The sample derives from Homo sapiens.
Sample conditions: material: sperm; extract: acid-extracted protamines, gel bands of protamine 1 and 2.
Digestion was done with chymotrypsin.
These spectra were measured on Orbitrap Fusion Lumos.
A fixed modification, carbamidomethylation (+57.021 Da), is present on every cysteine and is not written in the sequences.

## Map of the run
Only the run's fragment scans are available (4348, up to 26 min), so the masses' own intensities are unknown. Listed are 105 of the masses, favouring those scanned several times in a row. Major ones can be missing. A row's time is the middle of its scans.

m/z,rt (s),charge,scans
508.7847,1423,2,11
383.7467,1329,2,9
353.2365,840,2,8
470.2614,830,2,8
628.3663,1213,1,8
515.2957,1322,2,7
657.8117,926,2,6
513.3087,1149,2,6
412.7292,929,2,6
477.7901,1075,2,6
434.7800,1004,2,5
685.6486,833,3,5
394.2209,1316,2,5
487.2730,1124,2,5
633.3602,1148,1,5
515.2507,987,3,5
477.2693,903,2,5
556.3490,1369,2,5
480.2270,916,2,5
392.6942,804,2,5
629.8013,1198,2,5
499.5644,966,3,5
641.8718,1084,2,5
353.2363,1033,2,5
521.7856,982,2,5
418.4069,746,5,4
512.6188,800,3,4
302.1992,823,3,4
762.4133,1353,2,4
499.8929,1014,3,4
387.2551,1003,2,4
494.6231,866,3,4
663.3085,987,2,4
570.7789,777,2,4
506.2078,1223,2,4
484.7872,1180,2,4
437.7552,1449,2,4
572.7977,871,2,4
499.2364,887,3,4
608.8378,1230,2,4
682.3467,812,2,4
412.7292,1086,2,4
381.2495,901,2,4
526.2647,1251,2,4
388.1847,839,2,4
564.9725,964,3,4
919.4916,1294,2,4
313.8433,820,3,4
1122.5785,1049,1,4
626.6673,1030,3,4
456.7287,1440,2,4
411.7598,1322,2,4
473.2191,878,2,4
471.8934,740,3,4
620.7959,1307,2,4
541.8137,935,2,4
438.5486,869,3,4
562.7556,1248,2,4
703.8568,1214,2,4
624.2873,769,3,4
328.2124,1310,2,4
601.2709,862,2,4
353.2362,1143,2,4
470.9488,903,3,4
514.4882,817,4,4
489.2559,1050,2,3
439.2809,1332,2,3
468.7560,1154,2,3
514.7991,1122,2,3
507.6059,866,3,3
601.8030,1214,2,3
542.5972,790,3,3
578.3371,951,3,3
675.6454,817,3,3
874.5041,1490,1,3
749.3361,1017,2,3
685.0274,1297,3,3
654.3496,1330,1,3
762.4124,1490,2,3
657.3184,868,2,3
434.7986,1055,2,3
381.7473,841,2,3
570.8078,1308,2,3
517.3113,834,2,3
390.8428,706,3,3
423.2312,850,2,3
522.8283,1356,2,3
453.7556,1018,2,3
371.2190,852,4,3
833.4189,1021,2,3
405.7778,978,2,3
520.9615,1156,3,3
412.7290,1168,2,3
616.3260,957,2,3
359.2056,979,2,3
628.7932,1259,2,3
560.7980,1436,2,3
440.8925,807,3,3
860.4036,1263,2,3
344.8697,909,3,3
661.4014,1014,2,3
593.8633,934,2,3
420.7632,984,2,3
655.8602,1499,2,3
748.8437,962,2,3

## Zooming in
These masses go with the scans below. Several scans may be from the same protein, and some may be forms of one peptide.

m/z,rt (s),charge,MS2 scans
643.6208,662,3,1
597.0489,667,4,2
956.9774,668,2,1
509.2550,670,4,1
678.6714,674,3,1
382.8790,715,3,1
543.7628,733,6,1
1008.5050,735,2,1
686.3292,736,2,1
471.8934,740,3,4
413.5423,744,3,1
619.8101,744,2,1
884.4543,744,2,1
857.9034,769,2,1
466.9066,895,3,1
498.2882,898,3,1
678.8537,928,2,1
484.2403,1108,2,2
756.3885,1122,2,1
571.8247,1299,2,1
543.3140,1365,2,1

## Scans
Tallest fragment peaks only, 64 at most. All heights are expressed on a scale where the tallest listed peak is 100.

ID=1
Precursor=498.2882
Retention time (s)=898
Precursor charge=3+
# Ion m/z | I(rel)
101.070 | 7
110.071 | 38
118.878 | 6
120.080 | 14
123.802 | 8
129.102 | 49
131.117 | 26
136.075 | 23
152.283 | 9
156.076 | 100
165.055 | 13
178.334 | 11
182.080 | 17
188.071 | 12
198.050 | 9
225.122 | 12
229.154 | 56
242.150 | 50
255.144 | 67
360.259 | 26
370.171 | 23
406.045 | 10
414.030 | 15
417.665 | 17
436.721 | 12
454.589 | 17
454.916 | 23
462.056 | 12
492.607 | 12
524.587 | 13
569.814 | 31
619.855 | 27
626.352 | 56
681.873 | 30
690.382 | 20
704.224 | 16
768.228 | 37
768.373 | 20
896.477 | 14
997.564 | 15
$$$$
Identified fragments: y1+ +H at 156.076, y2+ +V at 255.144, y3+ +D at 370.171, y8+ at 896.477, y10++ +NK at 569.814, y11++ +I at 626.352, y12++ +Q at 690.382, b2+ +IQ at 242.150, b11++ at 619.855, y12-NH3++ at 681.873, b2-NH3+ at 225.122, parent-NH3+++ at 492.607, imm. Q at 101.070, imm. H at 110.071
Top hit: IQINKKGEVIDVH - almost certain

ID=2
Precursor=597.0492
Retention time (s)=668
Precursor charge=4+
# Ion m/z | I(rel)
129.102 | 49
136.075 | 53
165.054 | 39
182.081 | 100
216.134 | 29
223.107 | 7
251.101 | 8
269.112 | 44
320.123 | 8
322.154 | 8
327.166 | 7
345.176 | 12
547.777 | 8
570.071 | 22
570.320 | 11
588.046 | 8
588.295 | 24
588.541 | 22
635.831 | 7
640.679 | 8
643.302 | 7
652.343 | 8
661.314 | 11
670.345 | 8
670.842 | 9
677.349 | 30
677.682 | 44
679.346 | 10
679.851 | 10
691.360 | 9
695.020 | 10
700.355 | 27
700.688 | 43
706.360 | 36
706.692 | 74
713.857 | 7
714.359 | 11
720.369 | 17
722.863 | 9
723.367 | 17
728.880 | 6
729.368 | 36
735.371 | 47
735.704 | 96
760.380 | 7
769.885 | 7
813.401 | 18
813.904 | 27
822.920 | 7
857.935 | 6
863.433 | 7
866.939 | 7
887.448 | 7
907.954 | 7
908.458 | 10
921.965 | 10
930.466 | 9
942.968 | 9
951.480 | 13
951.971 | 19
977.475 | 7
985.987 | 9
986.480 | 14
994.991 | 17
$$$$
Identified fragments: y1+ +Y at 182.081, y2+ +S at 269.112, y15++ at 769.885, y16++ +S at 813.401, b2+ +SK at 216.134, b3+ +E at 345.176, b6+ +QTS at 661.314, b7+ +V at 760.380, b20+++ at 677.349, b21+++ +S at 706.360, b22+++ +S at 735.371, y2-H2O+ at 251.101, b3-H2O+ at 327.166, b6-H2O+ at 643.302, b6-H2O++ at 322.154, b14-NH3++ at 714.359, b19-NH3++ at 942.968, imm. Y at 136.075, b20+++ 13C at 677.682, b21+++ 13C at 706.692, b22+++ 13C at 735.704, y16++ 13C at 813.904
Top hit: SKEQTSVSGAQKGRKQGGSQSSY - highly likely

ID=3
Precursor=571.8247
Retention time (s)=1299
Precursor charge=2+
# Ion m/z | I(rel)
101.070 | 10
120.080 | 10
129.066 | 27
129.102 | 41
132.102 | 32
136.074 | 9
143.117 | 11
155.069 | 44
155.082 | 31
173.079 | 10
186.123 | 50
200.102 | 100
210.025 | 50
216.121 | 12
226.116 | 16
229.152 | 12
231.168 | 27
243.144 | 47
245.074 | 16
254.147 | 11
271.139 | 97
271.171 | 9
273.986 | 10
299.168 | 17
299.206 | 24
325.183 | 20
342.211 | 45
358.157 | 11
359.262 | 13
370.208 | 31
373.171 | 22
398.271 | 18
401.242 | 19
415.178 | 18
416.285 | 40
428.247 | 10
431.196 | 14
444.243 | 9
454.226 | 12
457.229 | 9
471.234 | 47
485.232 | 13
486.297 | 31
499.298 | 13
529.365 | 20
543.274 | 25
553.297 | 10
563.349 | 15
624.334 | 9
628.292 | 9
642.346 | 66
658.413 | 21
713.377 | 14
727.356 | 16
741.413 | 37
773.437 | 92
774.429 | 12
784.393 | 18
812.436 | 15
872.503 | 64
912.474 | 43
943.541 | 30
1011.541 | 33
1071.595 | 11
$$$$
Identified fragments: y1+ +L at 132.102, y2+ +V at 231.168, y3+ +K at 359.262, y4+ +G at 416.285, y5+ +L at 529.365, y6+ +E at 658.413, y7+ +D at 773.437, y8+ +V at 872.503, y9+ +A at 943.541, y11+ +GA at 1071.595, b2+ +AG at 129.066, b3+ +A at 200.102, b4+ +A at 271.139, b5+ +V at 370.208, b6+ +D at 485.232, b8+ +EL at 727.356, b9+ +G at 784.393, b10+ +K at 912.474, b11+ +V at 1011.541, y4-H2O+ at 398.271, y8-NH3++ at 428.247, a2+ at 101.070, a4+ at 243.144, a5+ at 342.211, internal GK at 186.123, internal DE at 245.074, internal GAAV at 299.168, internal LGK at 299.206, internal DEL at 358.157, internal AVDE at 415.178, internal VDEL at 457.229
Top hit: AGAAVDELGKVL - almost certain

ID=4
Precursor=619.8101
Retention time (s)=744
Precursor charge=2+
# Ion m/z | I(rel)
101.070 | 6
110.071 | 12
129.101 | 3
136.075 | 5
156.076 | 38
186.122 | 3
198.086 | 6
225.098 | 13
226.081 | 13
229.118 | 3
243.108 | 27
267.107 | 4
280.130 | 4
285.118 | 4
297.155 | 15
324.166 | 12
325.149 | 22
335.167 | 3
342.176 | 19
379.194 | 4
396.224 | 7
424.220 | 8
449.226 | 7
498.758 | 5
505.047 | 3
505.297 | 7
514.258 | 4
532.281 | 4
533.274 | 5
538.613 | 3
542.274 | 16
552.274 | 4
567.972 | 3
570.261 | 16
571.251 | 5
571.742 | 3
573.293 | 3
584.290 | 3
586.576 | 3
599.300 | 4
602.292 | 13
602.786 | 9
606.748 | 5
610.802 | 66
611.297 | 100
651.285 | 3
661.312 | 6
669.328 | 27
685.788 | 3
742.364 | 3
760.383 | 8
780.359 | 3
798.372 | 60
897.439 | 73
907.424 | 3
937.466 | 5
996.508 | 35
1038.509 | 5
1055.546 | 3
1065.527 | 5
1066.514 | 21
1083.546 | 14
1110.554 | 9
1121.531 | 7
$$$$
Identified fragments: y1+ +H at 156.076, y2+ +E at 285.118, y4+ +RE at 570.261, y5+ +V at 669.328, y5++ at 335.167, y6+ +E at 798.372, y7+ +V at 897.439, y7++ at 449.226, y8+ +V at 996.508, y8++ at 498.758, y9+ +N at 1110.554, b2+ +QN at 243.108, b3+ +V at 342.176, b9+ at 1083.546, b9++ at 542.274, y2-H2O+ at 267.107, y6-H2O+ at 780.359, b2-H2O+ at 225.098, b2-NH3+ at 226.081, b3-H2O+ at 324.166, b3-NH3+ at 325.149, b4-NH3+ at 424.220, b5-H2O+ at 552.274, b8-NH3+ at 937.466, b9-H2O+ at 1065.527, b9-NH3+ at 1066.514, a1+ at 101.070, a9+ at 1055.546, parent-H2O++ at 610.802, parent-NH3++ at 611.297, internal VE at 229.118, internal EVRE at 514.258, imm. H at 110.071
Top hit: QNVVEVREEH - almost certain

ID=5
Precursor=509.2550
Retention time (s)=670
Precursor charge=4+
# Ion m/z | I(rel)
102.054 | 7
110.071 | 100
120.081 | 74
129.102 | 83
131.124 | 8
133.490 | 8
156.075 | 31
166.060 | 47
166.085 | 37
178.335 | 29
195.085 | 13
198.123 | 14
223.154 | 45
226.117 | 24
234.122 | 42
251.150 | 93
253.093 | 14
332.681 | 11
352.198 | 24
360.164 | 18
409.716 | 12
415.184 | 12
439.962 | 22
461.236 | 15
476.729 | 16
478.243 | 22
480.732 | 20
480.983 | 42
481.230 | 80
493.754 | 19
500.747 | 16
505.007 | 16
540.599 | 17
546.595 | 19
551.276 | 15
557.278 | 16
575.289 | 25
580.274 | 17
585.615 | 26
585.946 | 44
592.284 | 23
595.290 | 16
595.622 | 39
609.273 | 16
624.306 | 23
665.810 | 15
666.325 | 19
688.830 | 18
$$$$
Identified fragments: y1+ +F at 166.085, y3+ +GH at 360.164, y5+ +SK at 575.289, y6++ +K at 352.198, y7++ +D at 409.716, y8++ +H at 478.243, y16++++ at 480.732, b2+ +LH at 251.150, b11++ at 665.810, y5-H2O+ at 557.278, a2+ at 223.154, imm. E at 102.054, imm. H at 110.071, imm. F at 120.081, y16++++ 13C at 480.983, y16++++ 13C2 at 481.230
Top hit: LHNKQEGRDHDKSKGHF with an M+1 precursor - more likely than not / LHN[Deamidated]KQEGRDHDKSKGHF - less likely / LHNKQ[Deamidated]EGRDHDKSKGHF - less likely
A deamidated peptide is hard to tell from a heavier isotope of the unmodified one.

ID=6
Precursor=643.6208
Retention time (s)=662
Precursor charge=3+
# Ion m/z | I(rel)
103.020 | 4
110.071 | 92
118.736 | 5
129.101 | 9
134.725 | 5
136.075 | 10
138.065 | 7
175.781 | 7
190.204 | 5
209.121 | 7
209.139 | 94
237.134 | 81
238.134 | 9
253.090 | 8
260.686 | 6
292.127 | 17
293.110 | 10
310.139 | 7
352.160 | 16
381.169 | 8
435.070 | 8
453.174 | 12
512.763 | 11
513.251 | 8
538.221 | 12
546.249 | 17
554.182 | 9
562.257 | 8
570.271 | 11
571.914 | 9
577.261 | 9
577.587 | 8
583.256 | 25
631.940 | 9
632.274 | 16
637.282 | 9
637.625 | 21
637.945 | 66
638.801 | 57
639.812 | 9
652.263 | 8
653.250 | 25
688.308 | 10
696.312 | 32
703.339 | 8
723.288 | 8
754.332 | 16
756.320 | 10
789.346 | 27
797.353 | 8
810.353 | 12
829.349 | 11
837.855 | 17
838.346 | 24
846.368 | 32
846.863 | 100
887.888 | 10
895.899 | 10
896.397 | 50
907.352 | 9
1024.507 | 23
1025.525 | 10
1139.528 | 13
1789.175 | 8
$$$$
Identified fragments: y2+ +QY at 310.139, y8+ at 1024.507, y8++ at 512.763, y9+ +D at 1139.528, y9++ at 570.271, y10++ +H at 638.801, y11++ +D at 696.312, y13++ +AN[Deamidated] at 789.346, y14++ +D at 846.863, y15++ +V at 896.397, b2+ +HV at 237.134, b3+ +D at 352.160, b5+ +AN[Deamidated] at 538.221, b6+ +D at 653.250, b8++ +HD at 453.174, b14++ at 810.353, y2-H2O+ at 292.127, y2-NH3+ at 293.110, y14-H2O++ at 837.855, y14-NH3++ at 838.346, y15-NH3++ at 887.888, a2+ at 209.139, parent-H2O+++ at 637.625, parent-NH3+++ at 637.945, internal DH at 253.090, imm. H at 110.071, imm. Y at 136.075
Top hit: HVDAN[Deamidated]DHDQSRKSQQY - almost certain

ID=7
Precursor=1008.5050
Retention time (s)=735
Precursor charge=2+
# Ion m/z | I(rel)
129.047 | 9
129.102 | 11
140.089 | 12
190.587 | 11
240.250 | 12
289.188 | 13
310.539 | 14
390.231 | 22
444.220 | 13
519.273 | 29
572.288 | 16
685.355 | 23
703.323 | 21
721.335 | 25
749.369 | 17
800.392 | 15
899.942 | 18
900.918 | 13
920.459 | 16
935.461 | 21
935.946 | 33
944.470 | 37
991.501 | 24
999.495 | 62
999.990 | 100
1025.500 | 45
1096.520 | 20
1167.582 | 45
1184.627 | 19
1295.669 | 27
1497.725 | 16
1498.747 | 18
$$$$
Identified fragments: y3+ +AAK at 289.188, y4+ +T at 390.231, y5+ +E at 519.273, y7+ +SD at 721.335, y9+ +AK at 920.459, y10+ +A at 991.501, b4+ at 444.220, b5+ +Q at 572.288, b6+ +L at 685.355, b10+ at 1025.500, b11+ +A at 1096.520, b12+ +A at 1167.582, b13+ +K at 1295.669, b15+ +SD at 1497.725, b15++ at 749.369, b18++ +ETA at 899.942, b19++ +A at 935.461, y1-H2O+ at 129.102, y7-H2O+ at 703.323, parent-H2O++ at 999.495, parent-NH3++ at 999.990
Top hit: ESRAQLGGPEAAKSDETAAK - almost certain

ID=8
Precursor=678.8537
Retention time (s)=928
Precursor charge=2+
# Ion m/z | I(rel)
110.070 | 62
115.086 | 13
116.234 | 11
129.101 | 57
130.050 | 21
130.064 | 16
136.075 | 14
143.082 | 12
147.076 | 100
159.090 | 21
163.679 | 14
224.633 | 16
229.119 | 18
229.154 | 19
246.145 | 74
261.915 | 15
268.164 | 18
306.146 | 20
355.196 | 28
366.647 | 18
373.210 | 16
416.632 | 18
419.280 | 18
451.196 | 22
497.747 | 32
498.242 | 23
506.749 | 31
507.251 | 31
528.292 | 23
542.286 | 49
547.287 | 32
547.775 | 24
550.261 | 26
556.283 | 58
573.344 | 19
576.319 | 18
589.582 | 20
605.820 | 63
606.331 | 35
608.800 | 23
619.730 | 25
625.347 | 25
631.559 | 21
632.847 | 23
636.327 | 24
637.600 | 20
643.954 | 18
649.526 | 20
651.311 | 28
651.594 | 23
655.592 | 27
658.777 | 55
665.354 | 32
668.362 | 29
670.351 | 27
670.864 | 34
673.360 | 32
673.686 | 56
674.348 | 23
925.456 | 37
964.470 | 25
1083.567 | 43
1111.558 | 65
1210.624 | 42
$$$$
Identified fragments: y1+ +Q at 147.076, y2+ +V at 246.145, b4+ at 528.292, b5+ +P at 625.347, b7+ +NW at 925.456, b8++ +S at 506.749, b9+ +V at 1111.558, b9++ at 556.283, b10+ +V at 1210.624, b10++ at 605.820, y1-NH3+ at 130.050, y2-NH3+ at 229.119, b8-H2O++ at 497.747, b8-NH3++ at 498.242, b9-H2O++ at 547.287, b9-NH3++ at 547.775, a9+ at 1083.567, parent-NH3++ at 670.351, imm. W at 159.090, b8++ 13C at 507.251
Top hit: KRENPNWSVVQ - almost certain

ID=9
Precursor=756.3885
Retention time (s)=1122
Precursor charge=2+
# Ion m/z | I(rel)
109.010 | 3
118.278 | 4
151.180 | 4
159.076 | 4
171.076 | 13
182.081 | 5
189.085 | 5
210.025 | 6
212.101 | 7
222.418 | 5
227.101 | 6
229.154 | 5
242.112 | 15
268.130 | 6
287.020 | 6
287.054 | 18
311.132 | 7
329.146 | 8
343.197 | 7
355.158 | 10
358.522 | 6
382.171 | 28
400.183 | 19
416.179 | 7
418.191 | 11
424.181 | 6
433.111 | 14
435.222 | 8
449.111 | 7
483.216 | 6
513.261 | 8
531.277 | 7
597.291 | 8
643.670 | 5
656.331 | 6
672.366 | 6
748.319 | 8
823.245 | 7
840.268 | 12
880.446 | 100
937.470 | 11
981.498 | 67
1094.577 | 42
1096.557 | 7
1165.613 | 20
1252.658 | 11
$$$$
Identified fragments: y5+ at 597.291, y8+ +PSV at 880.446, y9+ +T at 981.498, y10+ +I at 1094.577, y11+ +A at 1165.613, y12+ +S at 1252.658, b2+ +ST at 189.085, b5+ +ASA at 418.191, b6+ +I at 531.277, b2-H2O+ at 171.076, b3-H2O+ at 242.112, b4-H2O+ at 329.146, b5-H2O+ at 400.183, b6-H2O+ at 513.261, internal AS at 159.076, internal ASAI at 343.197
Top hit: STASAITPSVSRTSF - almost certain

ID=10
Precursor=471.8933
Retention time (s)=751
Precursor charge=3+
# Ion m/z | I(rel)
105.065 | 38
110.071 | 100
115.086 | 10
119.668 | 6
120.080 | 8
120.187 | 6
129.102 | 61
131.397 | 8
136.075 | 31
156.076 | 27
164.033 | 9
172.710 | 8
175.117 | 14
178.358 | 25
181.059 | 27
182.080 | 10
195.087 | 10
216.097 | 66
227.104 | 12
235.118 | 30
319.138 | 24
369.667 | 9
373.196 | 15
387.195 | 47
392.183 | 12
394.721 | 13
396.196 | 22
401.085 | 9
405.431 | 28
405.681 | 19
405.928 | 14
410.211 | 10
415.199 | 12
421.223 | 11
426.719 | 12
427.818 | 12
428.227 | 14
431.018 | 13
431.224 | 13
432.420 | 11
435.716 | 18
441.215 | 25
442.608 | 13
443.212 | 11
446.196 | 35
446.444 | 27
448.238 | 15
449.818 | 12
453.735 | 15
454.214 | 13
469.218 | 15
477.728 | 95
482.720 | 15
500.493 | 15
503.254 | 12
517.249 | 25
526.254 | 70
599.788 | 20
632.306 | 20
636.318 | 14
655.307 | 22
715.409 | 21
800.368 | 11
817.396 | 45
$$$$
Identified fragments: y1+ +Y at 182.080, y2+ +H at 319.138, y5+ +KGQ at 632.306, y7+ +GQ at 817.396, y8++ +H at 477.728, y9++ +P at 526.254, y10++ +F at 599.788, b2+ +SQ at 216.097, y7-NH3+ at 800.368, y8-NH3++ at 469.218, y11-NH3++ at 655.307, imm. H at 110.071, imm. F at 120.080, imm. Y at 136.075
Top hit: SQFPHGQKGQHY - almost certain

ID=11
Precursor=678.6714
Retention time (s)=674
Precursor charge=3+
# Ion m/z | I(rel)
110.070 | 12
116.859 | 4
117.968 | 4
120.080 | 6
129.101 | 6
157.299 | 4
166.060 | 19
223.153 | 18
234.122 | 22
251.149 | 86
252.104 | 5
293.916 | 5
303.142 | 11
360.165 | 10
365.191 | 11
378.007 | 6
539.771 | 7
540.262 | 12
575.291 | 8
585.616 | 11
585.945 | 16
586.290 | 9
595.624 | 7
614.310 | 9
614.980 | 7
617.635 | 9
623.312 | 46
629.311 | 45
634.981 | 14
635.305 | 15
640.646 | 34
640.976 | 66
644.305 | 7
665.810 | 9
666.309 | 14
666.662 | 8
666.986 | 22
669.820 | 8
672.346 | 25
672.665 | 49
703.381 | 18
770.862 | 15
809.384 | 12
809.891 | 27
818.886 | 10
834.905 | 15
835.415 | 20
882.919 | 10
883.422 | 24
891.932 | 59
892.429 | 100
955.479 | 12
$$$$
Identified fragments: y2+ +HF at 303.142, y3+ +G at 360.165, y5+ +SK at 575.291, y6+ +K at 703.381, y8+ +HD at 955.479, y13++ at 770.862, y14++ +K at 834.905, y15++ +N at 891.932, y16+++ +H at 640.646, b2+ +LH at 251.149, b3+ +N at 365.191, b9++ at 539.771, b11++ +HD at 665.810, y15-H2O++ at 882.919, y15-NH3++ at 883.422, a2+ at 223.153, parent-NH3+++ at 672.665, imm. H at 110.070, imm. F at 120.080, y16+++ 13C at 640.976, b11++ 13C at 666.309, y15++ 13C at 892.429
Top hit: LHNKQEGRDHDKSKGHF with an M+1 precursor - highly likely

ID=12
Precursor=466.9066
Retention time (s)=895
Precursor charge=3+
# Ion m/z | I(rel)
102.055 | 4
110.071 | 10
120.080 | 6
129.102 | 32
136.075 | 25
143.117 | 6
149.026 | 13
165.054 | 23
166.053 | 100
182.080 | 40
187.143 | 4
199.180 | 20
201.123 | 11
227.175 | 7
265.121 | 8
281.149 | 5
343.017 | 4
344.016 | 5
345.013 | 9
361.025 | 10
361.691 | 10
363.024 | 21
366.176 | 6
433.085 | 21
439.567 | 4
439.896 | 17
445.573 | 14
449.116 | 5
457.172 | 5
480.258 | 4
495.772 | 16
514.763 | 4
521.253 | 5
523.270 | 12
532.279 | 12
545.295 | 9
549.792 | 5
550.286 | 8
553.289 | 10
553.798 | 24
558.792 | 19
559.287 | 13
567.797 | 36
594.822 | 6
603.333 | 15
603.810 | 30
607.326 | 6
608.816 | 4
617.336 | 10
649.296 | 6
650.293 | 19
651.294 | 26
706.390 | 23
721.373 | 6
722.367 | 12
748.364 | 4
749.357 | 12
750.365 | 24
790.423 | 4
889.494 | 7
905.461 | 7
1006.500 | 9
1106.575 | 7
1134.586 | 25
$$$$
Identified fragments: y1+ +M[Oxidation] at 166.053, y2+ +V at 265.121, b7+ at 889.494, b9++ +SS at 532.279, b10+ +A at 1134.586, b10++ at 567.797, b11++ +V at 617.336, y1-CH4SO+ at 102.055, y2-CH4SO+ at 201.123, b9-H2O++ at 523.270, b10-H2O++ at 558.792, b10-NH3++ at 559.287, b11-NH3++ at 608.816, parent-CH4SO+++ at 445.573, imm. F at 120.080
Top hit: KTDLRFQSSAVM[Oxidation] - highly likely

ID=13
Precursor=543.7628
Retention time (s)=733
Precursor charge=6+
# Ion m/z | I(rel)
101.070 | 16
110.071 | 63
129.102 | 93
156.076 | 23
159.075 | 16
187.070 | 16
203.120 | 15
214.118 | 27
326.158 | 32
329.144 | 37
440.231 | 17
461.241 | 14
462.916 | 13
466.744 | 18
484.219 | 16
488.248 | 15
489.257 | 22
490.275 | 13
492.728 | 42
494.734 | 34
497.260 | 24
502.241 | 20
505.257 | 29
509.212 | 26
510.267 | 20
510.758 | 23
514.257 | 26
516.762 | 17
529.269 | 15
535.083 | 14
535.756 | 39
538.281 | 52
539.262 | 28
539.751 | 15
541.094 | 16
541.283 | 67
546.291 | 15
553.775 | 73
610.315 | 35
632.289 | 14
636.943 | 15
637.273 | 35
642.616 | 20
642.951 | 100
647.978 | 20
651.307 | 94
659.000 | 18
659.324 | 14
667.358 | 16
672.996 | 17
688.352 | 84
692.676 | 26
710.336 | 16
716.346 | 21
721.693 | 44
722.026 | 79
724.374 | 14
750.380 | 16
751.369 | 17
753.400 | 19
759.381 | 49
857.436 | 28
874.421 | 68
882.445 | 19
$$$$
Identified fragments: y3+ +RHQ at 440.231, y4+ +G at 497.260, y6+ +QK at 753.400, y7+ +E at 882.445, y8++ +H at 510.267, y9++ +S at 553.775, y10++ +L at 610.315, y12++ +DL at 724.374, y16+++ at 659.000, y17+++ +T at 692.676, y18+++ +S at 721.693, y23+++ at 874.421, b5+ at 509.212, b10++ at 484.219, b18+++ at 642.616, imm. Q at 101.070, imm. H at 110.071, y18+++ 13C at 722.026
Top hit: HGENAKGESGQSTNREQDLLSHEQKGRHQ - almost certain

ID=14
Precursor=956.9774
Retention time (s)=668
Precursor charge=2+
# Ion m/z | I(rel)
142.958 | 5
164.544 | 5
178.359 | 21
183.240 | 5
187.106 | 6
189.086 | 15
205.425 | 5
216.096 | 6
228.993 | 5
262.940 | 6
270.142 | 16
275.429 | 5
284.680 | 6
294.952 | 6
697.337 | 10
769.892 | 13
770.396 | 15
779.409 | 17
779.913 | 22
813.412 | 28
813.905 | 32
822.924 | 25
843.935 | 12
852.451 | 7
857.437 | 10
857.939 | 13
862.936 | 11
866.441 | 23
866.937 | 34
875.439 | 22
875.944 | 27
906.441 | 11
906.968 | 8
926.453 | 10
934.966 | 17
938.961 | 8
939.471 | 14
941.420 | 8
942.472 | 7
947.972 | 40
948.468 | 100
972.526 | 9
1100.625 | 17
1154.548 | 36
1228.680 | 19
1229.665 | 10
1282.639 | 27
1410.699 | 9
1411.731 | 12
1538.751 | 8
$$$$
Compared with scan 2, the neutral mass is about 472.23 Da lighter. Recurring here: scan 2's y15++ and y16++. Moved by the same mass: scan 2's b6+ to 189.086 (b2+ here).
Identified fragments: y9+ at 941.420, y11+ +GR at 1154.548, y12+ +K at 1282.639, y13+ +Q at 1410.699, y15+ +GA at 1538.751, y15++ at 769.892, y16++ +S at 813.412, y17++ +V at 862.936, y18++ +S at 906.441, b2+ +TS at 189.086, b10+ at 972.526, b11+ +K at 1100.625, b12+ +Q at 1228.680, b16++ at 779.409, b17++ +S at 822.924, b18++ +S at 866.441, y13-NH3++ at 697.337, b3-H2O+ at 270.142, b15-H2O+ at 1411.731, b16-H2O++ at 770.396, b17-H2O++ at 813.905, b18-H2O++ at 857.437, b18-NH3++ at 857.939, parent-H2O++ at 947.972, parent-NH3++ at 948.468, internal SV at 187.106, internal SQ at 216.096, b16++ 13C at 779.913, b18++ 13C at 866.937
Top hit: TSVSGAQKGRKQGGSQSSY - almost certain

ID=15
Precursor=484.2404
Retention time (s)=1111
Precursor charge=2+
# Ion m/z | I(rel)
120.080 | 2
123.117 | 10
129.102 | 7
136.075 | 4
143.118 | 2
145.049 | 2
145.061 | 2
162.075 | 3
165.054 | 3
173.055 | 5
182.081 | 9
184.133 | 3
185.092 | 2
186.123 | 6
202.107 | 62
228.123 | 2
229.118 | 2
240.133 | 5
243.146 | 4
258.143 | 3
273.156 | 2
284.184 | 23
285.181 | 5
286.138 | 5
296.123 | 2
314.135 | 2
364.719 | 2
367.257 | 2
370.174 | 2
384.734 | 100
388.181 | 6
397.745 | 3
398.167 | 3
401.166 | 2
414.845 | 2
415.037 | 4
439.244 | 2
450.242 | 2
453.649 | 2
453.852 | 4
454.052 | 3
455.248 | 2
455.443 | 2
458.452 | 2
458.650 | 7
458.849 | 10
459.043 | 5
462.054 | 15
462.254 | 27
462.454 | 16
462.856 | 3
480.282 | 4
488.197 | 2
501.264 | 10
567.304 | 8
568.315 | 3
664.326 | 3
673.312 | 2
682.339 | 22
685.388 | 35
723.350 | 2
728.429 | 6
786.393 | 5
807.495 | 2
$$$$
Identified fragments: y1+ +Y at 182.081, y4+ +GKL at 480.282, y5+ +S at 567.304, y6+ +D at 682.339, b2+ +DG at 173.055, b3+ +L at 286.138, b4+ +D at 401.166, b5+ +S at 488.197, b7+ +GK at 673.312, b8+ +L at 786.393, y6-H2O+ at 664.326, a2+ at 145.061, a3+ at 258.143, imm. Y at 136.075
Top hit: DGLDSGKLY - highly likely

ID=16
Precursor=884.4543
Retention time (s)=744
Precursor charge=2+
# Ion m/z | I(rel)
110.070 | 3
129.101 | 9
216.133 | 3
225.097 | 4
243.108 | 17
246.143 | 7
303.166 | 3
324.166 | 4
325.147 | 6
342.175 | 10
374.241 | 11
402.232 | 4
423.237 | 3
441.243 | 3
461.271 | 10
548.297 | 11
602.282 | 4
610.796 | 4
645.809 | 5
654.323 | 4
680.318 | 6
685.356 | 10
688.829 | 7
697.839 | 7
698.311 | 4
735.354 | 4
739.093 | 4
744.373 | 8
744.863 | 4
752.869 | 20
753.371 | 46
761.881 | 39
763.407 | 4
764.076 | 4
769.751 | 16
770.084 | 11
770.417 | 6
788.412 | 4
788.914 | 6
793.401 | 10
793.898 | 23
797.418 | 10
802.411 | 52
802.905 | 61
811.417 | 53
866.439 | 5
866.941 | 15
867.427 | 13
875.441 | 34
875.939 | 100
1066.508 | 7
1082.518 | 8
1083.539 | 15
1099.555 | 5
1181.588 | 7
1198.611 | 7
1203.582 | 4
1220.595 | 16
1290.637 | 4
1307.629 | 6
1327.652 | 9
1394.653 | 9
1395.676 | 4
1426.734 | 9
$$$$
Against scan 4, the neutral mass is about 529.29 Da heavier. Shared peaks include that scan's b2+, b3+ and b9+. Shifted by that mass: scan 4's y1+ to 685.356 (y6+ here), y4+ to 1099.555 (y9+ here), y5+ to 1198.611 (y10+ here), y6+ to 1327.652 (y11+ here), y7+ to 1426.734 (y12+ here).
Identified fragments: y2+ +VQ at 246.143, y3+ +K at 374.241, y4+ +S at 461.271, y5+ +S at 548.297, y6+ +H at 685.356, y9+ +REE at 1099.555, y10+ +V at 1198.611, y11+ +E at 1327.652, y12+ +V at 1426.734, y13++ +V at 763.407, b2+ +QN at 243.108, b3+ +V at 342.175, b4+ +V at 441.243, b9+ at 1083.539, b10+ +H at 1220.595, b10++ at 610.796, b11+ +S at 1307.629, b11++ at 654.323, b12+ +S at 1394.653, b12++ at 697.839, b13++ +K at 761.881, b14++ +V at 811.417, y9-NH3+ at 1082.518, y10-NH3+ at 1181.588, b2-H2O+ at 225.097, b3-H2O+ at 324.166, b3-NH3+ at 325.147, b4-H2O+ at 423.237, b9-NH3+ at 1066.508, b10-NH3+ at 1203.582, b10-NH3++ at 602.282, b11-NH3++ at 645.809, b12-H2O++ at 688.829, b13-H2O++ at 752.869, b13-NH3++ at 753.371, b14-H2O++ at 802.411, b14-NH3++ at 802.905, parent-H2O++ at 875.441, parent-NH3++ at 875.939, internal SK at 216.133, internal SSK at 303.166, internal SSKV at 402.232, imm. H at 110.070
Top hit: QNVVEVREEHSSKVQ - almost certain

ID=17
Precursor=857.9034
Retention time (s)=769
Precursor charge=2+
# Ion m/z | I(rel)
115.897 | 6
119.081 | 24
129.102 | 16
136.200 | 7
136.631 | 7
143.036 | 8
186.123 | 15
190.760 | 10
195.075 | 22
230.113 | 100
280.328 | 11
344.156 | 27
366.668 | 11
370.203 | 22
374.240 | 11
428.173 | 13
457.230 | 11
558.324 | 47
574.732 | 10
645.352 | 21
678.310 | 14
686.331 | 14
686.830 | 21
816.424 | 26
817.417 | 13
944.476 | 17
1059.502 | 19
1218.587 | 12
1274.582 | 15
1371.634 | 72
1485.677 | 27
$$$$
Identified fragments: y4+ at 374.240, y6+ +PS at 558.324, y7+ +S at 645.352, y9+ +GN at 816.424, y10+ +Q at 944.476, y11+ +D at 1059.502, y13+ +SQ at 1274.582, y14+ +P at 1371.634, y14++ at 686.331, y15+ +N at 1485.677, b2+ +TQ at 230.113, b3+ +N at 344.156, internal GK at 186.123, internal PSQD at 428.173, y14++ 13C at 686.830
Top hit: TQNPSQDQGNSPSGKGL - about even / TQNPSQDQGNSPSGKGI - about even
Mass alone cannot separate the I and L versions.

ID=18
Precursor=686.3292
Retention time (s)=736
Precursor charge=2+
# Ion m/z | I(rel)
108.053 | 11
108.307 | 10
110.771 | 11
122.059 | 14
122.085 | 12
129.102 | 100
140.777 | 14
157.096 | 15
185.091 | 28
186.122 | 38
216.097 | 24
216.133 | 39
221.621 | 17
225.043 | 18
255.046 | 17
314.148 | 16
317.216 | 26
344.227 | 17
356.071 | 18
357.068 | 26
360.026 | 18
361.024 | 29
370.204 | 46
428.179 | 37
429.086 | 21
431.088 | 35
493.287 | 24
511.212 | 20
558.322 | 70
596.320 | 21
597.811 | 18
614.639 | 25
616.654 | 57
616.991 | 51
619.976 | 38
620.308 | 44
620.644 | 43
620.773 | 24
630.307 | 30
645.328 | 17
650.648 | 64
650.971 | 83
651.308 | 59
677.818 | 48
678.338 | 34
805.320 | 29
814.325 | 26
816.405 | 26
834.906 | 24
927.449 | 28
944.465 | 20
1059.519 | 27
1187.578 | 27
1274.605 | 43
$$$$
Identified fragments: y3+ +KGL at 317.216, y6+ +PSG at 558.322, y9+ +GNS at 816.405, y10+ +Q at 944.465, y11+ +D at 1059.519, y12+ +Q at 1187.578, y13+ +S at 1274.605, b2+ +PS at 185.091, b4+ +QD at 428.179, b8+ at 814.325, b13++ at 620.773, y10-NH3+ at 927.449, a2+ at 157.096, parent-NH3++ at 677.818, internal PSGK at 370.204
Top hit: PSQDQGNSPSGKGL - about even / PSQDQGNSPSGKGI - about even
Mass alone cannot separate the I and L versions.

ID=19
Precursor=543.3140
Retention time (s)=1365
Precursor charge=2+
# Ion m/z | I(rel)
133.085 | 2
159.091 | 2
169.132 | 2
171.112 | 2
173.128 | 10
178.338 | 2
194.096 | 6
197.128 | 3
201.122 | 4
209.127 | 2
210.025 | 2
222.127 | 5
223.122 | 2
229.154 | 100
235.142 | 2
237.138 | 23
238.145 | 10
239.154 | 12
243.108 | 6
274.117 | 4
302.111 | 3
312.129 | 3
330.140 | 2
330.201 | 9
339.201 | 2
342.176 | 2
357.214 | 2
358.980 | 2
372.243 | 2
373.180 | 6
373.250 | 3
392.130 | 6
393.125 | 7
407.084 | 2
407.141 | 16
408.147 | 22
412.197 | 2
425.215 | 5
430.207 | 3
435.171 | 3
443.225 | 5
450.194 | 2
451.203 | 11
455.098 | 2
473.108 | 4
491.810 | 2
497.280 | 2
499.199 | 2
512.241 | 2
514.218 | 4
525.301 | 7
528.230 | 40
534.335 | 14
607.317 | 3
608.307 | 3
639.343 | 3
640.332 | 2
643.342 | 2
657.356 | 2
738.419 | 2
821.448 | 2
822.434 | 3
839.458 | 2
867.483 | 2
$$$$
Identified fragments: y2+ +PL at 229.154, y3+ +T at 330.201, b2+ +TV at 201.122, b4+ +NQ at 443.225, b6+ +SL at 643.342, y8-H2O+ at 867.483, b4-H2O+ at 425.215, b5-H2O+ at 512.241, b7-H2O+ at 738.419, b8-H2O+ at 839.458, a2+ at 173.128, internal NQS-H2O at 312.129, internal NQS at 330.140, internal VNQ at 342.176
Top hit: TVNQSLLTPL - almost certain

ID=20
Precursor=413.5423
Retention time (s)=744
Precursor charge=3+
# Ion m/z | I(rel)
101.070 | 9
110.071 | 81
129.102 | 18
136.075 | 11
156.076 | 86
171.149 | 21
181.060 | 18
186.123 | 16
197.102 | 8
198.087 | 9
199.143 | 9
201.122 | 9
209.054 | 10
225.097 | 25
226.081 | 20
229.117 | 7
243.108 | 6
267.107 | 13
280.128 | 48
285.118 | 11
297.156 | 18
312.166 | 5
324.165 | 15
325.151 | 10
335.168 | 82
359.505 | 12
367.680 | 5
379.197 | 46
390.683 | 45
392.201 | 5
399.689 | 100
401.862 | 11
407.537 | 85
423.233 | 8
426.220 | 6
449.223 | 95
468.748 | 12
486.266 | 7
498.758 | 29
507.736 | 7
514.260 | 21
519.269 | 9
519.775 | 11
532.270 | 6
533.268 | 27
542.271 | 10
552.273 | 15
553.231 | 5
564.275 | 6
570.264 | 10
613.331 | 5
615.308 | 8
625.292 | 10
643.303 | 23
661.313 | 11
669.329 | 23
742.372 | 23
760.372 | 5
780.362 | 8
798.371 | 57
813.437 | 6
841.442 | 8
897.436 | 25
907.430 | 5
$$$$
Same neutral mass as scan 4, at another charge and at about the same time. The peaks in common include that scan's y2+, y4+, y5+, y5++, y6+, y7+, y7++ and y8++.
Identified fragments: y1+ +H at 156.076, y2+ +E at 285.118, y4+ +RE at 570.264, y5+ +V at 669.329, y5++ at 335.168, y6+ +E at 798.371, y6++ at 399.689, y7+ +V at 897.436, y7++ at 449.223, y8++ +V at 498.758, b2+ +QN at 243.108, b9++ at 542.271, y2-H2O+ at 267.107, y4-NH3+ at 553.231, y6-H2O+ at 780.362, y6-H2O++ at 390.683, b2-H2O+ at 225.097, b2-NH3+ at 226.081, b3-H2O+ at 324.165, b3-NH3+ at 325.151, b4-H2O+ at 423.233, b5-H2O+ at 552.273, b8-H2O++ at 468.748, b9-H2O++ at 533.268, a1+ at 101.070, parent-H2O+++ at 407.537, internal VV-CO at 171.149, internal VV at 199.143, internal VE-CO at 201.122, internal VE at 229.117, internal EVRE at 514.260, imm. H at 110.071
Top hit: QNVVEVREEH - almost certain

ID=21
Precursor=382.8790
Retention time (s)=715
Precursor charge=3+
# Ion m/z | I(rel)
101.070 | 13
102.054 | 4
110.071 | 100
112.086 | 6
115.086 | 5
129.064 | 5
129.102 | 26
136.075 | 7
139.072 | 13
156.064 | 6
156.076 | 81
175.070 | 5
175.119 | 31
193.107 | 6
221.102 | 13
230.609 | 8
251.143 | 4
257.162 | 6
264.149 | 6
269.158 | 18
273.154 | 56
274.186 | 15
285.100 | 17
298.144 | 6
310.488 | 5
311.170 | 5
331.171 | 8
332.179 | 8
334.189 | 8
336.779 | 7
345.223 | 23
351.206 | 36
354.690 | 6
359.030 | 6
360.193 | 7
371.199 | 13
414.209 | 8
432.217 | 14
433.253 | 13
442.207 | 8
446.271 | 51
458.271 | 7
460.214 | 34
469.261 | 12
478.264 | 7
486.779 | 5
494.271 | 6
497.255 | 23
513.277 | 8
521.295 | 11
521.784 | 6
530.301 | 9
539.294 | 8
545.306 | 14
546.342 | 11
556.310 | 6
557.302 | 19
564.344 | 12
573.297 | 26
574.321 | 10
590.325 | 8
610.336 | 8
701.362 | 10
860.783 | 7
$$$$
Identified fragments: y1+ +R at 175.119, y2+ +V at 274.186, y3+ +A at 345.223, y4+ +T at 446.271, y5+ +Q at 574.321, y8++ +REI at 486.779, y9++ +S at 530.301, b2+ +SS at 175.070, b3+ +R at 331.171, b4+ +E at 460.214, b4++ at 230.609, b5+ +I at 573.297, b6+ +Q at 701.362, y2-NH3+ at 257.162, y5-H2O+ at 556.310, y5-NH3+ at 557.302, y8-NH3++ at 478.264, y9-H2O++ at 521.295, y9-NH3++ at 521.784, b4-H2O+ at 442.207, a4+ at 432.217, a5+ at 545.306, imm. Q at 101.070, imm. E at 102.054, imm. R-NH3 at 112.086
Top hit: SSREIQTAVR - highly likely

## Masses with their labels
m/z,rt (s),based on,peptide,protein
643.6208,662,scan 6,HVDAN[Deamidated]DHDQSRKSQQY,SEMG1
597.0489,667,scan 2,SKEQTSVSGAQKGRKQGGSQSSY,SEMG1
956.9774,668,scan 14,TSVSGAQKGRKQGGSQSSY,SEMG1
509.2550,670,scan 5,LHNKQEGRDHDKSKGHF with an M+1 precursor (uncertain),SEMG1
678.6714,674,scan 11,LHNKQEGRDHDKSKGHF with an M+1 precursor,SEMG1
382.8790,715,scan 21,SSREIQTAVR,-
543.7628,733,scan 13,HGENAKGESGQSTNREQDLLSHEQKGRHQ,SEMG1
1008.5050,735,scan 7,ESRAQLGGPEAAKSDETAAK,HSPB1
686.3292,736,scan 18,PSQDQGNSPSGKGL (I or L uncertain),SEMG1 (or a close relative)
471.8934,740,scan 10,SQFPHGQKGQHY,SEMG1 (or a close relative)
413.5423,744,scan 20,QNVVEVREEH,SEMG1
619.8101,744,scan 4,QNVVEVREEH,SEMG1
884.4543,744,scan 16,QNVVEVREEHSSKVQ,SEMG1
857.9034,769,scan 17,TQNPSQDQGNSPSGKGL (I or L uncertain),SEMG1 (or a close relative)
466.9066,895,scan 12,KTDLRFQSSAVM[Oxidation],H3C1 (or a close relative)
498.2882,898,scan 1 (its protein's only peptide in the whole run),IQINKKGEVIDVH,GARIN3 (rests on one peptide)
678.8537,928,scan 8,KRENPNWSVVQ,HMGB4
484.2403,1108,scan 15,DGLDSGKLY,PEBP1
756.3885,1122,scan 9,STASAITPSVSRTSF,"KRT5 (or a close relative), a contaminant"
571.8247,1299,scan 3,AGAAVDELGKVL,PEBP1
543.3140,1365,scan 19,TVNQSLLTPL,"KRT5 (or a close relative), a contaminant"

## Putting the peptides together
- Scans 2, 4, 5, 6, 10, 11, 13, 14, 16, 17, 18 and 20: 10 peptides of Semenogelin-1 (SEMG1, P04279). These scans cover residues 37-48, 70-85, 107-123, 139-155, 172-194, 221-235 and 399-427 of its 462 residues. 3 of the peptides could also come from a close relative.
- Scans 3 and 15: 2 peptides of Phosphatidylethanolamine-binding protein 1 (PEBP1, P30086). These scans cover residues 30-41 and 56-64 of its 187 residues.
- Scans 9 and 19: 2 peptides of Keratin, type II cytoskeletal 5 (KRT5, P13647), a common contaminant. These scans cover residues 18-32 and 144-153 of its 590 residues. 1 of the peptides could also come from a close relative.